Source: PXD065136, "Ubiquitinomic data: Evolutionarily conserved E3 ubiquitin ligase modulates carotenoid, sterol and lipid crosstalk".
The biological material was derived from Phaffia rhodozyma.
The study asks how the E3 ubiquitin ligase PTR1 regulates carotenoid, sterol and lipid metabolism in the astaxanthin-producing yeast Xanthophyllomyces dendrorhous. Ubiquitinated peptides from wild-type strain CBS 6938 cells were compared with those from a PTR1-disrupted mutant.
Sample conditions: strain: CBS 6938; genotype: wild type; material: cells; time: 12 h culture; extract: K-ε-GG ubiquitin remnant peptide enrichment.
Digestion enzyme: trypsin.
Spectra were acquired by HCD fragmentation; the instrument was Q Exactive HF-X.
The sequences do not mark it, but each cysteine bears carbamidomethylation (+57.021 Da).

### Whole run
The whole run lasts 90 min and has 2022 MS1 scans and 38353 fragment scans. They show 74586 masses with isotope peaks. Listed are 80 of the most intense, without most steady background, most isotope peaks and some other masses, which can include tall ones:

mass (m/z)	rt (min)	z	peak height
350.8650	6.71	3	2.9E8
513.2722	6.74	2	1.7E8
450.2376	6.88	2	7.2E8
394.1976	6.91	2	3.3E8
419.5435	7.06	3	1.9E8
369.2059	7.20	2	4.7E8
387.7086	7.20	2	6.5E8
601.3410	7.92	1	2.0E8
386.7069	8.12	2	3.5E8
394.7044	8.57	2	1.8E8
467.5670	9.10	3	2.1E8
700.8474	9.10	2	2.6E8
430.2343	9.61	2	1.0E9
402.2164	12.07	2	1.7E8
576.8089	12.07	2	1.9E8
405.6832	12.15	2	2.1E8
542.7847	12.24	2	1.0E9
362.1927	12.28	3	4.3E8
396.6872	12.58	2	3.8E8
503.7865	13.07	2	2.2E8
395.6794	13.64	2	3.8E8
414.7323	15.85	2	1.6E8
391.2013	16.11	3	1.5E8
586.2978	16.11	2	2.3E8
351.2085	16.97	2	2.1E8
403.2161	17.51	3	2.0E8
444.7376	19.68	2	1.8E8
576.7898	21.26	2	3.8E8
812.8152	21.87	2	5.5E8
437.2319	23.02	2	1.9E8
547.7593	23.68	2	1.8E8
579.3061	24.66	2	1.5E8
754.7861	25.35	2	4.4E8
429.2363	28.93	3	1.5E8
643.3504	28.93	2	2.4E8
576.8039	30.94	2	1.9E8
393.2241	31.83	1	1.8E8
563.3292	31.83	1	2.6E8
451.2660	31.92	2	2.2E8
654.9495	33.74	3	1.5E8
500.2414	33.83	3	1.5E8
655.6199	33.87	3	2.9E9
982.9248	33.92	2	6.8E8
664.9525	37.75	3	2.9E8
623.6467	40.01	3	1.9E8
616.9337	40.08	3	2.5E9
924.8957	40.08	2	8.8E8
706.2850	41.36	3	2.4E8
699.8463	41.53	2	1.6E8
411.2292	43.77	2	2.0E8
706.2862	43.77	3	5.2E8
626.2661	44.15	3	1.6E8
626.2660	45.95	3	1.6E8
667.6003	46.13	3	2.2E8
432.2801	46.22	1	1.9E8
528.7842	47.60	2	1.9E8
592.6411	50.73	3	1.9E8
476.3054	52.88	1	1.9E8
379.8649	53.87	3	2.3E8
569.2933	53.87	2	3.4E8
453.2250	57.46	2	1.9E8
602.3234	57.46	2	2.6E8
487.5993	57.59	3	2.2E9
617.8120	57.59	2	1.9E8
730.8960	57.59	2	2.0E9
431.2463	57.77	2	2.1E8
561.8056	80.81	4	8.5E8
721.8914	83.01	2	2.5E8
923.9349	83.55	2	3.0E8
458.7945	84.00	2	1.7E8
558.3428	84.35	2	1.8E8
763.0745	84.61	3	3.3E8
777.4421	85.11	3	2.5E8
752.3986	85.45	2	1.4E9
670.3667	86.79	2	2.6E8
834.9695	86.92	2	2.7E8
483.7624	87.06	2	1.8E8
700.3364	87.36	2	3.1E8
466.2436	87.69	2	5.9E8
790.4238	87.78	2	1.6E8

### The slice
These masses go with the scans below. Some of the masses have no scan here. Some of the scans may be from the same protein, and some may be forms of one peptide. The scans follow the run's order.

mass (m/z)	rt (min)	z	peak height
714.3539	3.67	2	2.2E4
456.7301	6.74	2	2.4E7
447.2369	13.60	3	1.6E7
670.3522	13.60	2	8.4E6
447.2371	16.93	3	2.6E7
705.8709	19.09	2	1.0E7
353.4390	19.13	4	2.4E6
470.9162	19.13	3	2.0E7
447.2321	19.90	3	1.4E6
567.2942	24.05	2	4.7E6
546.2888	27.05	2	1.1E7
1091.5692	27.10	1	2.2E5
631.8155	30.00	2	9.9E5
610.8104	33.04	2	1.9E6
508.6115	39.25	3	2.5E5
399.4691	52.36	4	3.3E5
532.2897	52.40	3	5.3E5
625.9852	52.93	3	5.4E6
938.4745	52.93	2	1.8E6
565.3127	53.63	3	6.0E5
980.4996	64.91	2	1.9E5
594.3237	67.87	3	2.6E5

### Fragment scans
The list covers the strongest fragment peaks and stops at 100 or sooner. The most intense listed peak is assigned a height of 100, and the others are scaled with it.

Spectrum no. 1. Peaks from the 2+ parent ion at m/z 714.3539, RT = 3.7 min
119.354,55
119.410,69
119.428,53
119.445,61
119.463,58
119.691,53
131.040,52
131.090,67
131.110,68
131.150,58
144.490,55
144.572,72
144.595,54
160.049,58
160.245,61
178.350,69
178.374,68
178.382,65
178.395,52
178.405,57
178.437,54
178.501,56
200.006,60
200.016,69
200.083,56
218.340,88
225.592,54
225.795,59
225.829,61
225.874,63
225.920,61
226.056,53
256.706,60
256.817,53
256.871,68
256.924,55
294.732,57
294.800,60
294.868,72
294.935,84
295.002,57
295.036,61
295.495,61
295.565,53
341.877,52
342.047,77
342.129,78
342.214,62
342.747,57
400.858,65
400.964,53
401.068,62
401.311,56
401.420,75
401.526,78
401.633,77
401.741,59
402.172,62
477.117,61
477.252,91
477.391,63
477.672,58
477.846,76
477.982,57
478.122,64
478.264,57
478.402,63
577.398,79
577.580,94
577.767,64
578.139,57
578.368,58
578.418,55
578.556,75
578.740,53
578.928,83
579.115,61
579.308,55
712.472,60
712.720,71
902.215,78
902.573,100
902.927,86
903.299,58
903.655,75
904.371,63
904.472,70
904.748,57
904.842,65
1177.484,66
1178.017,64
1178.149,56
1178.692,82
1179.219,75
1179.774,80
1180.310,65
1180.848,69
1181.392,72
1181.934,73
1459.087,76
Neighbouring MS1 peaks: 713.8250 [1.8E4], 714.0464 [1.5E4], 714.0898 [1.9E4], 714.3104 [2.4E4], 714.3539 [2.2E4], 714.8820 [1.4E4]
Identified fragments: none
Call: not identified

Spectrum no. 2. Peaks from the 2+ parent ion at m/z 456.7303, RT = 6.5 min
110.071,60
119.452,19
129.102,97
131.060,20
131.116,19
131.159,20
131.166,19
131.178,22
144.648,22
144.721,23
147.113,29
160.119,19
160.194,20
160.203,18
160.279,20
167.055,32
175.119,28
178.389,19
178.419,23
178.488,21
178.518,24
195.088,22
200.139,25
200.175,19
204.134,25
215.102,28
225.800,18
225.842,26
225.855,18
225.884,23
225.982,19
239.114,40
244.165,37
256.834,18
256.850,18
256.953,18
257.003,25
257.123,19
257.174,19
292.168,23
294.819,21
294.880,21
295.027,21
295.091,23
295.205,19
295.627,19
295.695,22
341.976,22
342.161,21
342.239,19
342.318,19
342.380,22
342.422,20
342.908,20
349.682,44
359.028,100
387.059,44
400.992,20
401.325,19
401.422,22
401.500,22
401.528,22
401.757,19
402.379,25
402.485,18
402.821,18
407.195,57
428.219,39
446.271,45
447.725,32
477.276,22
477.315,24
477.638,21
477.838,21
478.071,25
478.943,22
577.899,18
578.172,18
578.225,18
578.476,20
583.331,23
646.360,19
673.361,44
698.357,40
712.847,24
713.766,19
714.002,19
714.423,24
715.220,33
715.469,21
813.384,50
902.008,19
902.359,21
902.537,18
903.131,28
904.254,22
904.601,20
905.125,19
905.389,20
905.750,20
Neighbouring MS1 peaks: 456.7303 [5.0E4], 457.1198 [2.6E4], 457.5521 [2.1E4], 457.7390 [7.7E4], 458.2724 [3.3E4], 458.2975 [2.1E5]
Identified fragments:
ion	m/z
imm. H	110.071
y1-H2O	129.102
y1	147.113
y2	204.134
b2	215.102
y4++	292.168
y5++	349.682
y6++	407.195
y3	446.271
parent-H2O++	447.725
y4	583.331
y5	698.357
y6	813.384
Call: VDDHK[GG]GK
Estimated probability: 99%

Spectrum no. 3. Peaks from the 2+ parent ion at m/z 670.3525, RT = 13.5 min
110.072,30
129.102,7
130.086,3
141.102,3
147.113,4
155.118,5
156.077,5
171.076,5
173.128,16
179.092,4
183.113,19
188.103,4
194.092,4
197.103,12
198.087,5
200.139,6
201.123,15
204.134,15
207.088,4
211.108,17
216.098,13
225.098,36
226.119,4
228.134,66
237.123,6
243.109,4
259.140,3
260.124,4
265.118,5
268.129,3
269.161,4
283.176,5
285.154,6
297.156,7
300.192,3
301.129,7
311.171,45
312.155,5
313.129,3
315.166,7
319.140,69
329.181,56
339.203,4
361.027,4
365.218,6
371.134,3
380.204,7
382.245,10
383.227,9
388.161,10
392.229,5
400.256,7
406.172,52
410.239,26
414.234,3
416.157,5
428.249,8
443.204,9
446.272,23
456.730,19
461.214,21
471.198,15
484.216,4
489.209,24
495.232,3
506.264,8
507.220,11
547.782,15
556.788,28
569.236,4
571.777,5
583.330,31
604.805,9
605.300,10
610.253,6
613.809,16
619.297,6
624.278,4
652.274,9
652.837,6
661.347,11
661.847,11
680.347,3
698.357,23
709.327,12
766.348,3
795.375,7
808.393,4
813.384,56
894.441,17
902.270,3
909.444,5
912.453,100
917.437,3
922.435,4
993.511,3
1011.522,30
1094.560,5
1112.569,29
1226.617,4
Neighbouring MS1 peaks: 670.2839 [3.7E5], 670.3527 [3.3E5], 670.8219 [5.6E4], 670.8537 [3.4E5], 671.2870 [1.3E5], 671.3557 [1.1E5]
Relative to scan 2, the neutral mass is about 427.24 Da heavier. Recurring here: that scan's y1, y2, y3, y4, y5 and y6.
Identified fragments:
ion	m/z
imm. H	110.072
y1-H2O	129.102
y1-NH3	130.086
y1	147.113
internal TV-CO	173.128
internal TV-H2O	183.113
internal NT-CO	188.103
internal NT-H2O	198.087
a2	200.139
internal TV	201.123
y2	204.134
b2-NH3	211.108
internal NT	216.098
b2	228.134
internal NTV-H2O	297.156
internal TVV	300.192
b3-H2O	311.171
b3-NH3	312.155
internal NTV	315.166
b3	329.181
internal HK[GG]	380.204
a4	400.256
b4-H2O	410.239
internal NTVV	414.234
b4	428.249
y3	446.272
y7++	456.730
internal DHK[GG]	495.232
y8++	506.264
y9-H2O++	547.782
y9++	556.788
y4	583.330
y10-H2O++	604.805
y10-NH3++	605.300
internal DDHK[GG]	610.253
y10++	613.809
parent-H2O++	661.347
parent-H2O++ isotope	661.847
y5-H2O	680.347
y5	698.357
y6-H2O	795.375
y6	813.384
y7	912.453
y8-H2O	993.511
y8	1011.522
y9-H2O	1094.560
y9	1112.569
y10	1226.617
Call: LNTVVDDHK[GG]GK
Estimated probability: 99%

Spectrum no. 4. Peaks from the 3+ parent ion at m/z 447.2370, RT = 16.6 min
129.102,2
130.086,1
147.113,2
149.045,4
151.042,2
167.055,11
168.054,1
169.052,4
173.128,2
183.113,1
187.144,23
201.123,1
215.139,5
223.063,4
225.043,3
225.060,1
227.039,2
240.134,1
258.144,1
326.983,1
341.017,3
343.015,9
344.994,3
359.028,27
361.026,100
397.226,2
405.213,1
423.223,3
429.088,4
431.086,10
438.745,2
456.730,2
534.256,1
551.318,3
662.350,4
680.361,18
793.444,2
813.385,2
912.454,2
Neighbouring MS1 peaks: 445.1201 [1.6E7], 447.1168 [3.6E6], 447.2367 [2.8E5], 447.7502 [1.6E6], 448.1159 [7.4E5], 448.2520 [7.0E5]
Identified fragments:
ion	m/z
y1-H2O	129.102
y1-NH3	130.086
y1	147.113
y7++	456.730
y5-H2O	680.361
y6	813.385
y7	912.454
Call: LNTVVDDHK[GG]GK
Estimated probability: 45%

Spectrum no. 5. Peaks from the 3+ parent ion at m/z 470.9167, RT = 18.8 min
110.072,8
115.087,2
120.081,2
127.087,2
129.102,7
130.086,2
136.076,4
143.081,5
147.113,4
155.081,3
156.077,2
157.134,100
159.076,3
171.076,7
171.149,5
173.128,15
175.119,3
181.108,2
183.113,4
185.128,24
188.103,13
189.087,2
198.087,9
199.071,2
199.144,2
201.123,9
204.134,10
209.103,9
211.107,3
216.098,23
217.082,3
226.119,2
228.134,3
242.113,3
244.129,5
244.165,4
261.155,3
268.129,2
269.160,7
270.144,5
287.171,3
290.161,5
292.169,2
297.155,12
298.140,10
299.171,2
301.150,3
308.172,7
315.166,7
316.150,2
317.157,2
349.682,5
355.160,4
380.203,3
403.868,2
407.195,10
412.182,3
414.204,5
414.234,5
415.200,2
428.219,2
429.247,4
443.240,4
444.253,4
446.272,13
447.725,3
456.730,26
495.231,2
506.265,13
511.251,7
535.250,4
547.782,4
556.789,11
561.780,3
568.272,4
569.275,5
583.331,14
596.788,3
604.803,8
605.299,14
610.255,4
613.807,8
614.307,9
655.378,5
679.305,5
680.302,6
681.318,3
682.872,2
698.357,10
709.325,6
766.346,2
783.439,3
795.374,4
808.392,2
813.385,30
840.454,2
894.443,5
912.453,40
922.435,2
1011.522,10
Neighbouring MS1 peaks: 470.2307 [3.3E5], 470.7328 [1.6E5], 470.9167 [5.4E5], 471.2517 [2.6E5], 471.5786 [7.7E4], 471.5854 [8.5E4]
Relative to scan 3, the neutral mass is about 71.04 Da heavier. Recurring here: that scan's y5, y6, y7, y7++, y8, y8++, y9++ and y10++. Moved by the same mass: scan 3's b2 to 299.171 (b3 here).
Identified fragments:
ion	m/z
imm. H	110.072
y1-H2O	129.102
y1-NH3	130.086
y1	147.113
a2	157.134
internal VV-CO	171.149
internal TV-CO	173.128
internal TV-H2O	183.113
b2	185.128
internal NT-CO	188.103
internal NT-H2O	198.087
internal VV	199.144
internal TV	201.123
y2	204.134
internal NT	216.098
internal LN	228.134
y4++	292.169
internal NTV-H2O	297.155
b3	299.171
internal NTV	315.166
y5++	349.682
internal HK[GG]	380.203
y6++	407.195
internal NTVV	414.234
y3-NH3	429.247
y3	446.272
y7-H2O++	447.725
y7++	456.730
internal DHK[GG]	495.231
y8++	506.265
y9-H2O++	547.782
y9++	556.789
y4	583.331
y10-H2O++	604.803
y10-NH3++	605.299
internal DDHK[GG]	610.255
y10++	613.807
y10++ isotope	614.307
y5	698.357
y6-H2O	795.374
y6	813.385
y7-H2O	894.443
y7	912.453
y8	1011.522
Call: ALNTVVDDHK[GG]GK
Estimated probability: 98%

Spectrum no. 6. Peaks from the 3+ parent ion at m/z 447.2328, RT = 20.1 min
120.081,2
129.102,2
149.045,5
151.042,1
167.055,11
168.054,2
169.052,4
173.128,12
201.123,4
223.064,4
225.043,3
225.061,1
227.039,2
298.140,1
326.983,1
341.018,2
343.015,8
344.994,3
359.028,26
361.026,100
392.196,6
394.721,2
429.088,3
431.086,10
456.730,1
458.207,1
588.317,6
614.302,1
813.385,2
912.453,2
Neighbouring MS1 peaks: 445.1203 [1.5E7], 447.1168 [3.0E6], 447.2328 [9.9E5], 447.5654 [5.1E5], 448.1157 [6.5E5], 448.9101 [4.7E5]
Identified fragments:
ion	m/z
y1-H2O	129.102
y7++	456.730
y6	813.385
y7	912.453
Call: LNTVVDDHK[GG]GK
Estimated probability: 30%
Close rivals: LNTVVDDHKGK[GG] 10%

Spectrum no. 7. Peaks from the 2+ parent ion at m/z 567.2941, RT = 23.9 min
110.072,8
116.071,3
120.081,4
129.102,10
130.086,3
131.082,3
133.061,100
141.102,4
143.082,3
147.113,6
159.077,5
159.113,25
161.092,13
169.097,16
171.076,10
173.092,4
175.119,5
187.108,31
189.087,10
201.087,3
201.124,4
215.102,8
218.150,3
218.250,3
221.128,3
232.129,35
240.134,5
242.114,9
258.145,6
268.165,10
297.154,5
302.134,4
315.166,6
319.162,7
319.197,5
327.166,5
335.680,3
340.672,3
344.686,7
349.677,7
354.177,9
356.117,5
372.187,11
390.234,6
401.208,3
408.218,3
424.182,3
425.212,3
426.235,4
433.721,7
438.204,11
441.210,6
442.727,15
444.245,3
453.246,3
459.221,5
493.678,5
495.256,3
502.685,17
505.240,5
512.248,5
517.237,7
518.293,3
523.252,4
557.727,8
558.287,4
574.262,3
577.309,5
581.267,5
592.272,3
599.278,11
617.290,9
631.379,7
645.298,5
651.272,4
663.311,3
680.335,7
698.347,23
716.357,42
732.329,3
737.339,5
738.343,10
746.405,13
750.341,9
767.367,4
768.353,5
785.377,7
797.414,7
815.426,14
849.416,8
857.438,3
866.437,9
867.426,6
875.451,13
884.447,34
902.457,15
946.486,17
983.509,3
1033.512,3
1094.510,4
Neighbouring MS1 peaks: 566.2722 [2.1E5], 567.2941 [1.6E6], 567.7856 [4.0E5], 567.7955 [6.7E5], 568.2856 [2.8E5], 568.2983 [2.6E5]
Identified fragments:
ion	m/z
internal SA-CO	131.082
y1	133.061
internal SA	159.077
internal SV-CO	159.113
internal SV-H2O	169.097
internal SV	187.108
y2-NH3	215.102
y2	232.129
internal ASV-H2O	240.134
internal ASV	258.145
y3-NH3	302.134
y3	319.162
b6-H2O++	349.677
b2-H2O	354.177
b2	372.187
y4-NH3	401.208
b7++	408.218
b3-H2O	441.210
b8-H2O++	442.727
b3	459.221
b4-H2O	512.248
parent-H2O++	558.287
b5-H2O	599.278
b5	617.290
b6-H2O	698.347
b6	716.357
b7-H2O	797.414
b7	815.426
b8-H2O	884.447
b8	902.457
b9-H2O	983.509
Call: EK[GG]SASVVSVN
Estimated probability: 99%

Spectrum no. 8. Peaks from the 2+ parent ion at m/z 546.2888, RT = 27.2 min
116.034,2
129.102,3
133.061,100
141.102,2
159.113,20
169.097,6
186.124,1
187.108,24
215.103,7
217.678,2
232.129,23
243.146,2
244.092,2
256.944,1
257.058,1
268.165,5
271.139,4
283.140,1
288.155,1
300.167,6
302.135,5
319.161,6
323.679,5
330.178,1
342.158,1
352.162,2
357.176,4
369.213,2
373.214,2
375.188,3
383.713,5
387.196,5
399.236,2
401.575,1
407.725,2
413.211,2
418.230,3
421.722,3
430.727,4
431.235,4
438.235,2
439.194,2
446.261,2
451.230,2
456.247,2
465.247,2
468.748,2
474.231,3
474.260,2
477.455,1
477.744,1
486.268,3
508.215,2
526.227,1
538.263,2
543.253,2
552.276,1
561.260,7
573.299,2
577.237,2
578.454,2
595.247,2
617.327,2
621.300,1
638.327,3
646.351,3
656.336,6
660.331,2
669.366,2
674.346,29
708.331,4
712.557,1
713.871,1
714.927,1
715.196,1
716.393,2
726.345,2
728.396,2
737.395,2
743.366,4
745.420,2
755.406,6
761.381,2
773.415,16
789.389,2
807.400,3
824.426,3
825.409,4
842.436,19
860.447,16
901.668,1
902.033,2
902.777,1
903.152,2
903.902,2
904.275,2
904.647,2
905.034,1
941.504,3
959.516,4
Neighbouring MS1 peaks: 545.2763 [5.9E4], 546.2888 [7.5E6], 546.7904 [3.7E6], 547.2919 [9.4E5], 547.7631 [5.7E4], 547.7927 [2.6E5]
Identified fragments:
ion	m/z
y1-NH3	116.034
y1	133.061
internal VS-CO	159.113
internal VS-H2O	169.097
internal VS	187.108
y2-NH3	215.103
y2	232.129
b2-NH3	283.140
internal SSI	288.155
b2	300.167
y3-NH3	302.135
y3	319.161
internal K[GG]S	330.178
internal SSSI	375.188
b3	387.196
y4	418.230
b8-H2O++	421.722
b8++	430.727
b4	474.231
b5-H2O	543.253
b5	561.260
a6	646.351
b6-H2O	656.336
b6	674.346
a7	745.420
b7-H2O	755.406
b7	773.415
b8-H2O	842.436
b8	860.447
b9-H2O	941.504
b9	959.516
Call: GK[GG]SSSIVSVN
Estimated probability: 99%

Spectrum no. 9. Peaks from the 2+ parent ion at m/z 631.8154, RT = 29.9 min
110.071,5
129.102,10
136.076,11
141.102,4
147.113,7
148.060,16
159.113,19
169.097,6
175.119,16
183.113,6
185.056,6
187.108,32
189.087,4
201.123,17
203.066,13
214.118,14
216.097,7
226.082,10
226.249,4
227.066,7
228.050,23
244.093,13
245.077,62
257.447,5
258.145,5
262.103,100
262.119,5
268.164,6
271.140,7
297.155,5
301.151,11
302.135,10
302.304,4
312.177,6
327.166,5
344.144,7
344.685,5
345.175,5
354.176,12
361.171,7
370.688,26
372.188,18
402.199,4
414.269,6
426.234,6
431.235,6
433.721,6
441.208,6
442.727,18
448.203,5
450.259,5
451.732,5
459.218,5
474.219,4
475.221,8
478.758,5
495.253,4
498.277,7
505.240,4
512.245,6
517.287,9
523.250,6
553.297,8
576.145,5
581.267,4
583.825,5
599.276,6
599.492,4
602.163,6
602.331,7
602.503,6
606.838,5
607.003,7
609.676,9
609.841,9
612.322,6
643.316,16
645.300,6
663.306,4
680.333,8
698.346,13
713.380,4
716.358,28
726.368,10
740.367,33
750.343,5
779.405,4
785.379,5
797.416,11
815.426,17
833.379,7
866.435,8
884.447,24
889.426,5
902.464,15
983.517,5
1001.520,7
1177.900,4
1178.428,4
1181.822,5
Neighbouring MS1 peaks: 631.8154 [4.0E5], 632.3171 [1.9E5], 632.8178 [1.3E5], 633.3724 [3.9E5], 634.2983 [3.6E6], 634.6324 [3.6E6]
Against scan 7, this peptide measures about 129.04 Da heavier. Shared peaks include scan 7's b2, b3, b6, b7 and b8. Moved by the same mass: scan 7's y1 to 262.103 (y2 here), y2 to 361.171 (y3 here), y3 to 448.203 (y4 here).
Identified fragments:
ion	m/z
y1	148.060
y2-H2O	244.093
y2-NH3	245.077
internal ASV	258.145
y2	262.103
internal SVN	301.151
y3-NH3	344.144
internal SASV	345.175
b2-H2O	354.176
y3	361.171
b2	372.188
b3-H2O	441.208
b8-H2O++	442.727
y4	448.203
b8++	451.732
b3	459.218
b4-H2O	512.245
b5-H2O	599.276
b6-H2O	698.346
b6	716.358
b7-H2O	797.416
b7	815.426
b8-H2O	884.447
b8	902.464
b9-H2O	983.517
b9	1001.520
Call: EK[GG]SASVVSVNE
Estimated probability: 99%

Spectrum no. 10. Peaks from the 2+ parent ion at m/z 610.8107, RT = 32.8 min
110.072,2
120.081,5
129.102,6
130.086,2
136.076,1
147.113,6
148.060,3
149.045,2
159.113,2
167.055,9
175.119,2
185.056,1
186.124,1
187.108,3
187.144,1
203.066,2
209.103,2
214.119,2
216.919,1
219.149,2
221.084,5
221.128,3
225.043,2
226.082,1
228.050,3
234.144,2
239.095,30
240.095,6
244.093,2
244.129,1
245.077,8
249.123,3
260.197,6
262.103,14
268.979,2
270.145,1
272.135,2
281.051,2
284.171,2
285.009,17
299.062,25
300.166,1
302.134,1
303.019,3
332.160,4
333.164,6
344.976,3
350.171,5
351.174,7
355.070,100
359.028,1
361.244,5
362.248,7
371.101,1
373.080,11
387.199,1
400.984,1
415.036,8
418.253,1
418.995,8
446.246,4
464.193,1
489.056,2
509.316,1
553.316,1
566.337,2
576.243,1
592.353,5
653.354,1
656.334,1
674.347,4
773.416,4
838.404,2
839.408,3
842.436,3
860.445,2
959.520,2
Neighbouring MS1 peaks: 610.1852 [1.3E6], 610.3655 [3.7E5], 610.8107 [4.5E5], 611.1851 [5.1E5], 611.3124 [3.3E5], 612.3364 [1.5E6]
Compared with scan 8, this peptide measures about 129.04 Da heavier. Recurring here: that scan's b2, b3, b6, b7, b8 and b9. Moved by the same mass: that scan's y1 to 262.103 (y2 here).
Identified fragments:
ion	m/z
y1	148.060
y2-H2O	244.093
y2-NH3	245.077
y2	262.103
b2	300.166
b3	387.199
b6-H2O	656.334
b6	674.347
b7	773.416
b8-H2O	842.436
b8	860.445
b9	959.520
Call: GK[GG]SSSIVSVNE
Estimated probability: 90%

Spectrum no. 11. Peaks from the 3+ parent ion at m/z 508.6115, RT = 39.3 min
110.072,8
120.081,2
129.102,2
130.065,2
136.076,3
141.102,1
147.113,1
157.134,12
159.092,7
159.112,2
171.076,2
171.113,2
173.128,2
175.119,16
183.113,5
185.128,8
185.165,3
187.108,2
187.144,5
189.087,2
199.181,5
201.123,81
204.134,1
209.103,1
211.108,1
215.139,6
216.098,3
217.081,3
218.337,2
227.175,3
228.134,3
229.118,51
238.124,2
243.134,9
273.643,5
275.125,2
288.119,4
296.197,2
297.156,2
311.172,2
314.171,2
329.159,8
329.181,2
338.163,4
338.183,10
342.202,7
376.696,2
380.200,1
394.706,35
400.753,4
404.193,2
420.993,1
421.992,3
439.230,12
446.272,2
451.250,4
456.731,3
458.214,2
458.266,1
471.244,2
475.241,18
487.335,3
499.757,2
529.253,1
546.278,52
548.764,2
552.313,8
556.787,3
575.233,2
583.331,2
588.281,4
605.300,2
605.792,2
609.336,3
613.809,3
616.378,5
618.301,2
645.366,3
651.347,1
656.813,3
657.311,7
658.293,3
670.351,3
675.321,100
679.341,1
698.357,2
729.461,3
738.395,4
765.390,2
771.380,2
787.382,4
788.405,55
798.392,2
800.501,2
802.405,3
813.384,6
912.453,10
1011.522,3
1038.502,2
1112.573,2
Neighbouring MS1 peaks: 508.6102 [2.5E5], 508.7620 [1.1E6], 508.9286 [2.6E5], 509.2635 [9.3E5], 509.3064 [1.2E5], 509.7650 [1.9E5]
Compared with scan 5, the neutral mass is about 113.08 Da heavier. Shared peaks include scan 5's y4, y5, y6, y7, y7++, y8, y9++ and y10++.
Identified fragments:
ion	m/z
imm. H	110.072
y1-H2O	129.102
y1	147.113
a2	157.134
b2	185.128
y2-NH3	187.108
y2	204.134
y3	446.272
y7++	456.731
y9++	556.787
y4	583.331
y10-NH3++	605.300
y10++	613.809
y11++	670.351
y5	698.357
y6	813.384
y7	912.453
y8	1011.522
y9	1112.573
Call: LALNTVVDDHK[GG]GK
Estimated probability: 90%

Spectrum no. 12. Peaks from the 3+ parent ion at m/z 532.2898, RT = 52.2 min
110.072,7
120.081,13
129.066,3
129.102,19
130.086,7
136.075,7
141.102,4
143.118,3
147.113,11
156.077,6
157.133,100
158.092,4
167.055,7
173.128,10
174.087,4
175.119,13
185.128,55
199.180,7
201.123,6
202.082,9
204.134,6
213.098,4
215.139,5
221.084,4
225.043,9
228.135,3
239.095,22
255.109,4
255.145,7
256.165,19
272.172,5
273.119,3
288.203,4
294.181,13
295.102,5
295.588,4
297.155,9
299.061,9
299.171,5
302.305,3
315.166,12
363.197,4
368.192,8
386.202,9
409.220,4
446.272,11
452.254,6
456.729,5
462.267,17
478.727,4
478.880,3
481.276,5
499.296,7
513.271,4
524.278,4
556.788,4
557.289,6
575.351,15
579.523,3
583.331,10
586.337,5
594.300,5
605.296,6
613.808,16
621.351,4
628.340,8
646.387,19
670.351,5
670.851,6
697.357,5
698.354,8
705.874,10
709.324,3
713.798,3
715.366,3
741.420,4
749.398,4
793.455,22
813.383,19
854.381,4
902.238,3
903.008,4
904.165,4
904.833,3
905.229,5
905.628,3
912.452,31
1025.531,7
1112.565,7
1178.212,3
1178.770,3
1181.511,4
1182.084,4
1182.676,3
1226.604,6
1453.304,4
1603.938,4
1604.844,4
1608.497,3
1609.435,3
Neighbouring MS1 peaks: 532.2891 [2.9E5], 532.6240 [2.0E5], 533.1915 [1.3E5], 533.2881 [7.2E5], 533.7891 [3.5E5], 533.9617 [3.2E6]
Against scan 11, this peptide measures about 71.03 Da heavier. Recurring here: scan 11's y5, y6, y7, y7++, y9, y9++, y10++ and y11++. Shifted by that mass: that scan's b2 to 256.165 (b3 here).
Identified fragments:
ion	m/z
imm. H	110.072
y1-H2O	129.102
y1-NH3	130.086
y1	147.113
a2	157.133
internal TV-CO	173.128
b2	185.128
internal TV	201.123
y2	204.134
internal LN	228.135
b3	256.165
internal NTV-H2O	297.155
internal ALN	299.171
internal NTV	315.166
y3	446.272
y7++	456.729
y9++	556.788
y4	583.331
y10-NH3++	605.296
y10++	613.808
y11++	670.351
y11++ isotope	670.851
y12-NH3++	697.357
y5	698.354
y12++	705.874
y6	813.383
y7	912.452
y9	1112.565
y10	1226.604
Call: ALALNTVVDDHK[GG]GK
Estimated probability: 99%

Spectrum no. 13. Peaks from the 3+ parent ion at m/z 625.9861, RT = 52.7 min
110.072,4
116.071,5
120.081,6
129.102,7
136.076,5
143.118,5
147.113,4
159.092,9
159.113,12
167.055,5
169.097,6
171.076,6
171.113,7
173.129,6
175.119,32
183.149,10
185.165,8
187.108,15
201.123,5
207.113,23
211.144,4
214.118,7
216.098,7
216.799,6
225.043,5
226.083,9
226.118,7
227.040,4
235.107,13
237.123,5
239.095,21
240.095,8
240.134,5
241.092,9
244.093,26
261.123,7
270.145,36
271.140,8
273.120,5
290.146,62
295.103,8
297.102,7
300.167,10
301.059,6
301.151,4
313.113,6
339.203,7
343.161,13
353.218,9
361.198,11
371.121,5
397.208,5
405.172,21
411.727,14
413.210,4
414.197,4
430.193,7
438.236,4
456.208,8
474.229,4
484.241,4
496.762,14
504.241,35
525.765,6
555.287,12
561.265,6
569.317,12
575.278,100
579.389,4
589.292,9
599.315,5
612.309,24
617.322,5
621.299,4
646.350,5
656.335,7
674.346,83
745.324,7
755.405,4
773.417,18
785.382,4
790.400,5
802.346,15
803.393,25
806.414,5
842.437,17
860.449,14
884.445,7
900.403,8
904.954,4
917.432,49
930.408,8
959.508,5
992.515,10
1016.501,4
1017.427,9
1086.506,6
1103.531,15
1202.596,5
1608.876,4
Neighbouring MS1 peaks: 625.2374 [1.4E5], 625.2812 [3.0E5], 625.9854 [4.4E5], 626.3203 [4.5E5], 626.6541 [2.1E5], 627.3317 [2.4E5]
Compared with scan 10, this peptide measures about 655.33 Da heavier. The peaks in common include scan 10's b2, b6, b7, b8 and b9. Moved by the same mass: scan 10's y1 to 803.393 (y7 here), y2 to 917.432 (y8 here).
Identified fragments:
ion	m/z
internal VA-CO	143.118
internal VS-CO	159.113
internal VS-H2O	169.097
internal VA	171.113
internal SI-CO	173.129
y1	175.119
internal VS	187.108
internal SI	201.123
internal VN	214.118
internal NE-CO	216.098
internal NE-H2O	226.083
internal NE	244.093
y2-NH3	273.120
y2	290.146
b2	300.167
internal SVN	301.151
internal VNE	343.161
y3	405.172
internal NEVA	414.197
internal SVNE	430.193
b4	474.229
y4	504.241
b5	561.265
y5	575.278
a6	646.350
b6-H2O	656.335
b6	674.346
b7-H2O	755.405
b7	773.417
y7-H2O	785.382
y7	803.393
b8-H2O	842.437
b8	860.449
y8-NH3	900.403
y8	917.432
b9	959.508
y9	1016.501
y10-NH3	1086.506
y10	1103.531
b11	1202.596
Call: GK[GG]SSSIVSVNEVAVDDR
Estimated probability: 99%

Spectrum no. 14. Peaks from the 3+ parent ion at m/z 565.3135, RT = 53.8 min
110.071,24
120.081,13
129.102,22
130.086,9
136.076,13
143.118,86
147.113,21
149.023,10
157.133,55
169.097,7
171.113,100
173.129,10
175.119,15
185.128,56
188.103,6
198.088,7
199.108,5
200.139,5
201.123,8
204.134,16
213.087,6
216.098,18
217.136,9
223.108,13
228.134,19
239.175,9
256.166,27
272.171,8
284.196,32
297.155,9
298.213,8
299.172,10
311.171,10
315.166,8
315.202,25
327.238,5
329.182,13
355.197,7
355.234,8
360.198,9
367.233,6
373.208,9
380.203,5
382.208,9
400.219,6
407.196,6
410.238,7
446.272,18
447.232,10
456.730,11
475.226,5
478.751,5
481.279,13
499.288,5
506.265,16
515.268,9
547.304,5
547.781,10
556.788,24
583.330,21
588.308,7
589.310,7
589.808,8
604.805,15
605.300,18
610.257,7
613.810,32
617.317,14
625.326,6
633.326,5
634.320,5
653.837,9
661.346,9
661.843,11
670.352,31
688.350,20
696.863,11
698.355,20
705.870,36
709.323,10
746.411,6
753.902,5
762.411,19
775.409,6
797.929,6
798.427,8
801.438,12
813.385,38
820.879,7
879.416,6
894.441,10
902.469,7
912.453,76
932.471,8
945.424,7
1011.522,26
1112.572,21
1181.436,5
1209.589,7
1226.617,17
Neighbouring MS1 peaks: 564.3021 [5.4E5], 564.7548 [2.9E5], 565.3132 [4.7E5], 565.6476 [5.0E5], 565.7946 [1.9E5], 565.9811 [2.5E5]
Against scan 12, this peptide measures about 99.07 Da heavier. Recurring here: scan 12's y7, y7++, y9, y9++, y10, y10++, y11++ and y12++. Moved by the same mass: scan 12's b2 to 284.196 (b3 here), b3 to 355.234 (b4 here).
Identified fragments:
ion	m/z
imm. H	110.071
y1-H2O	129.102
y1-NH3	130.086
a2	143.118
y1	147.113
internal AL-CO	157.133
b2	171.113
internal TV-CO	173.129
internal AL	185.128
internal NT-CO	188.103
internal NT-H2O	198.088
internal LN-CO	200.139
internal TV	201.123
y2	204.134
internal NT	216.098
internal LN	228.134
internal ALA	256.166
b3	284.196
internal NTV-H2O	297.155
internal LAL	298.213
internal ALN	299.172
internal LNT-H2O	311.171
internal NTV	315.166
a4	327.238
internal LNT	329.182
b4	355.234
internal HK[GG]	380.203
internal ALNT	400.219
y6++	407.196
y3	446.272
y7++	456.730
y8++	506.265
y9-H2O++	547.781
y9++	556.788
y4	583.330
y10-H2O++	604.805
y10-NH3++	605.300
internal DDHK[GG]	610.257
y10++	613.810
y11-H2O++	661.346
y11-NH3++	661.843
y11++	670.352
y12-H2O++	696.863
y5	698.355
y12++	705.870
y13-NH3++	753.902
y13++	762.411
y14++	797.929
y14++ isotope	798.427
y6	813.385
y7-H2O	894.441
y7	912.453
y8	1011.522
y9	1112.572
y10-NH3	1209.589
y10	1226.617
Call: VALALNTVVDDHK[GG]GK
Estimated probability: 99%

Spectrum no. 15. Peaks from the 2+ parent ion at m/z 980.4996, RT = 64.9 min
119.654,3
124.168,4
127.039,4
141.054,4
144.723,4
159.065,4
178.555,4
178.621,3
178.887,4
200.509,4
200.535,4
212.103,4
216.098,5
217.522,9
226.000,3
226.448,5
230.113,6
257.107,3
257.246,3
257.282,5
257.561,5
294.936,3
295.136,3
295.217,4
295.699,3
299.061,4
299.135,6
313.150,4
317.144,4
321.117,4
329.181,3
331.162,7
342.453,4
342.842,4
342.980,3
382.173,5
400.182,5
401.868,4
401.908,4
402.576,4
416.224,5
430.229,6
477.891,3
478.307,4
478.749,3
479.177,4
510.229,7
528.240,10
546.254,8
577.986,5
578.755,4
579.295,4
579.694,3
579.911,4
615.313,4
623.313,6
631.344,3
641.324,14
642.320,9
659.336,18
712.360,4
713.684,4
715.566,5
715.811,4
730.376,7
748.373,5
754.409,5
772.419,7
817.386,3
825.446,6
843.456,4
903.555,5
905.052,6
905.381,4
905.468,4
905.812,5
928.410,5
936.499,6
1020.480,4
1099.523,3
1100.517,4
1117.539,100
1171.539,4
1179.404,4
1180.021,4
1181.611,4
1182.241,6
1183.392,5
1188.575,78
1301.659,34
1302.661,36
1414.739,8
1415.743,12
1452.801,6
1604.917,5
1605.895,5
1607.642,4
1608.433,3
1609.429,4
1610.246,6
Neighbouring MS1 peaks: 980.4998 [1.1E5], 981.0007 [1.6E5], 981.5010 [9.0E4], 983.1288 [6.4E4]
Identified fragments: none
Call: no confident match

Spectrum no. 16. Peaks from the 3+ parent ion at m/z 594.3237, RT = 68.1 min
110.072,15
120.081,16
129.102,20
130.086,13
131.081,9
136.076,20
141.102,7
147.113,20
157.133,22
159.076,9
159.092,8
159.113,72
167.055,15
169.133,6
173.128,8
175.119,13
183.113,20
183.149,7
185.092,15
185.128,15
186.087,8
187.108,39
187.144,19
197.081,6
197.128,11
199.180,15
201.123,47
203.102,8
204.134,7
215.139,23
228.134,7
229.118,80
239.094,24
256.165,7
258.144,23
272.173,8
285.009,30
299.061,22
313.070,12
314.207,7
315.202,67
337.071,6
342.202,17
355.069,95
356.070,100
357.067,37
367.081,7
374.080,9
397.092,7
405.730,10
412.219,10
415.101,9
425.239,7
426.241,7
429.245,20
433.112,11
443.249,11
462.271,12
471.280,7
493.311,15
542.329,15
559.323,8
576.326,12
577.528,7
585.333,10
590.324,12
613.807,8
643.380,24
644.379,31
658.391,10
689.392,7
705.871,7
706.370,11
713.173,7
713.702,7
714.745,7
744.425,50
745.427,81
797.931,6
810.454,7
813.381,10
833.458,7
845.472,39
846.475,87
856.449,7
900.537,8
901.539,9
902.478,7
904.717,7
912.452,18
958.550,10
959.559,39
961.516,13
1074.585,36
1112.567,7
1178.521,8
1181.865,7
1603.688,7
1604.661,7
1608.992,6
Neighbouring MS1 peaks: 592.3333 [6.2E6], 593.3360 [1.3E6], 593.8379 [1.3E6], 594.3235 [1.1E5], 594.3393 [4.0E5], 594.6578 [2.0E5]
Against scan 14, the neutral mass is about 87.03 Da heavier. The peaks in common include scan 14's y1, y2, y6, y7, y9, y10++, y12++ and y14++. Moved by the same mass: that scan's b2 to 258.144 (b3 here).
Identified fragments:
ion	m/z
imm. H	110.072
y1-H2O	129.102
y1-NH3	130.086
y1	147.113
a2	159.113
b2	187.108
y2	204.134
b3	258.144
y3-NH3	429.245
y10++	613.807
y12++	705.871
y12++ isotope	706.370
y14++	797.931
y6	813.381
y7	912.452
y9	1112.567
Call: SVALALNTVVDDHK[GG]GK
Estimated probability: 90%

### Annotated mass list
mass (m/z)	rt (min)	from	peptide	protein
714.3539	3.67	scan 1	unassigned	-
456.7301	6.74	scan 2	VDDHK[GG]GK	Uncharacterized conserved protein (A0A0F7SU80)
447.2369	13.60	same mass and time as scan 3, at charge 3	LNTVVDDHK[GG]GK	Uncharacterized conserved protein (A0A0F7SU80)
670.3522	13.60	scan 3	LNTVVDDHK[GG]GK	Uncharacterized conserved protein (A0A0F7SU80)
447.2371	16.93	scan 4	LNTVVDDHK[GG]GK (only a guess)	Uncharacterized conserved protein (A0A0F7SU80), if the peptide is right
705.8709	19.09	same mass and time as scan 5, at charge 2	ALNTVVDDHK[GG]GK	Uncharacterized conserved protein (A0A0F7SU80)
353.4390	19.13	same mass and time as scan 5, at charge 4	ALNTVVDDHK[GG]GK	Uncharacterized conserved protein (A0A0F7SU80)
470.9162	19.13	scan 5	ALNTVVDDHK[GG]GK	Uncharacterized conserved protein (A0A0F7SU80)
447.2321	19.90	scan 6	LNTVVDDHK[GG]GK (only a guess)	Uncharacterized conserved protein (A0A0F7SU80), if the peptide is right
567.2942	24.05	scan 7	EK[GG]SASVVSVN	Uncharacterized conserved protein (A0A0F7SU80)
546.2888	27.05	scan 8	GK[GG]SSSIVSVN	Uncharacterized conserved protein (A0A0F7SU80)
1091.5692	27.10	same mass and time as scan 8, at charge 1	GK[GG]SSSIVSVN	Uncharacterized conserved protein (A0A0F7SU80)
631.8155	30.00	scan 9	EK[GG]SASVVSVNE	Uncharacterized conserved protein (A0A0F7SU80)
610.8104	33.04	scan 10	GK[GG]SSSIVSVNE	Uncharacterized conserved protein (A0A0F7SU80)
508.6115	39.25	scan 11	LALNTVVDDHK[GG]GK	Uncharacterized conserved protein (A0A0F7SU80)
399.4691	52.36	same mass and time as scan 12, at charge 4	ALALNTVVDDHK[GG]GK	Uncharacterized conserved protein (A0A0F7SU80)
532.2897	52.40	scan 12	ALALNTVVDDHK[GG]GK	Uncharacterized conserved protein (A0A0F7SU80)
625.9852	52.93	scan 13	GK[GG]SSSIVSVNEVAVDDR	Uncharacterized conserved protein (A0A0F7SU80)
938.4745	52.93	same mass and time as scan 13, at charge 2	GK[GG]SSSIVSVNEVAVDDR	Uncharacterized conserved protein (A0A0F7SU80)
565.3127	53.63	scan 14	VALALNTVVDDHK[GG]GK	Uncharacterized conserved protein (A0A0F7SU80)
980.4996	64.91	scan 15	unassigned	-
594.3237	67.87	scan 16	SVALALNTVVDDHK[GG]GK	Uncharacterized conserved protein (A0A0F7SU80)

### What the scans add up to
- Scans 2, 3, 5, 7, 8, 9, 10, 11, 12, 13, 14 and 16: 12 peptides of Uncharacterized conserved protein (A0A0F7SU80, Phaffia rhodozyma). These scans cover residues 205-215, 246-267 and 282-297 of its 1109 residues. Scans 4 and 6 may belong here too.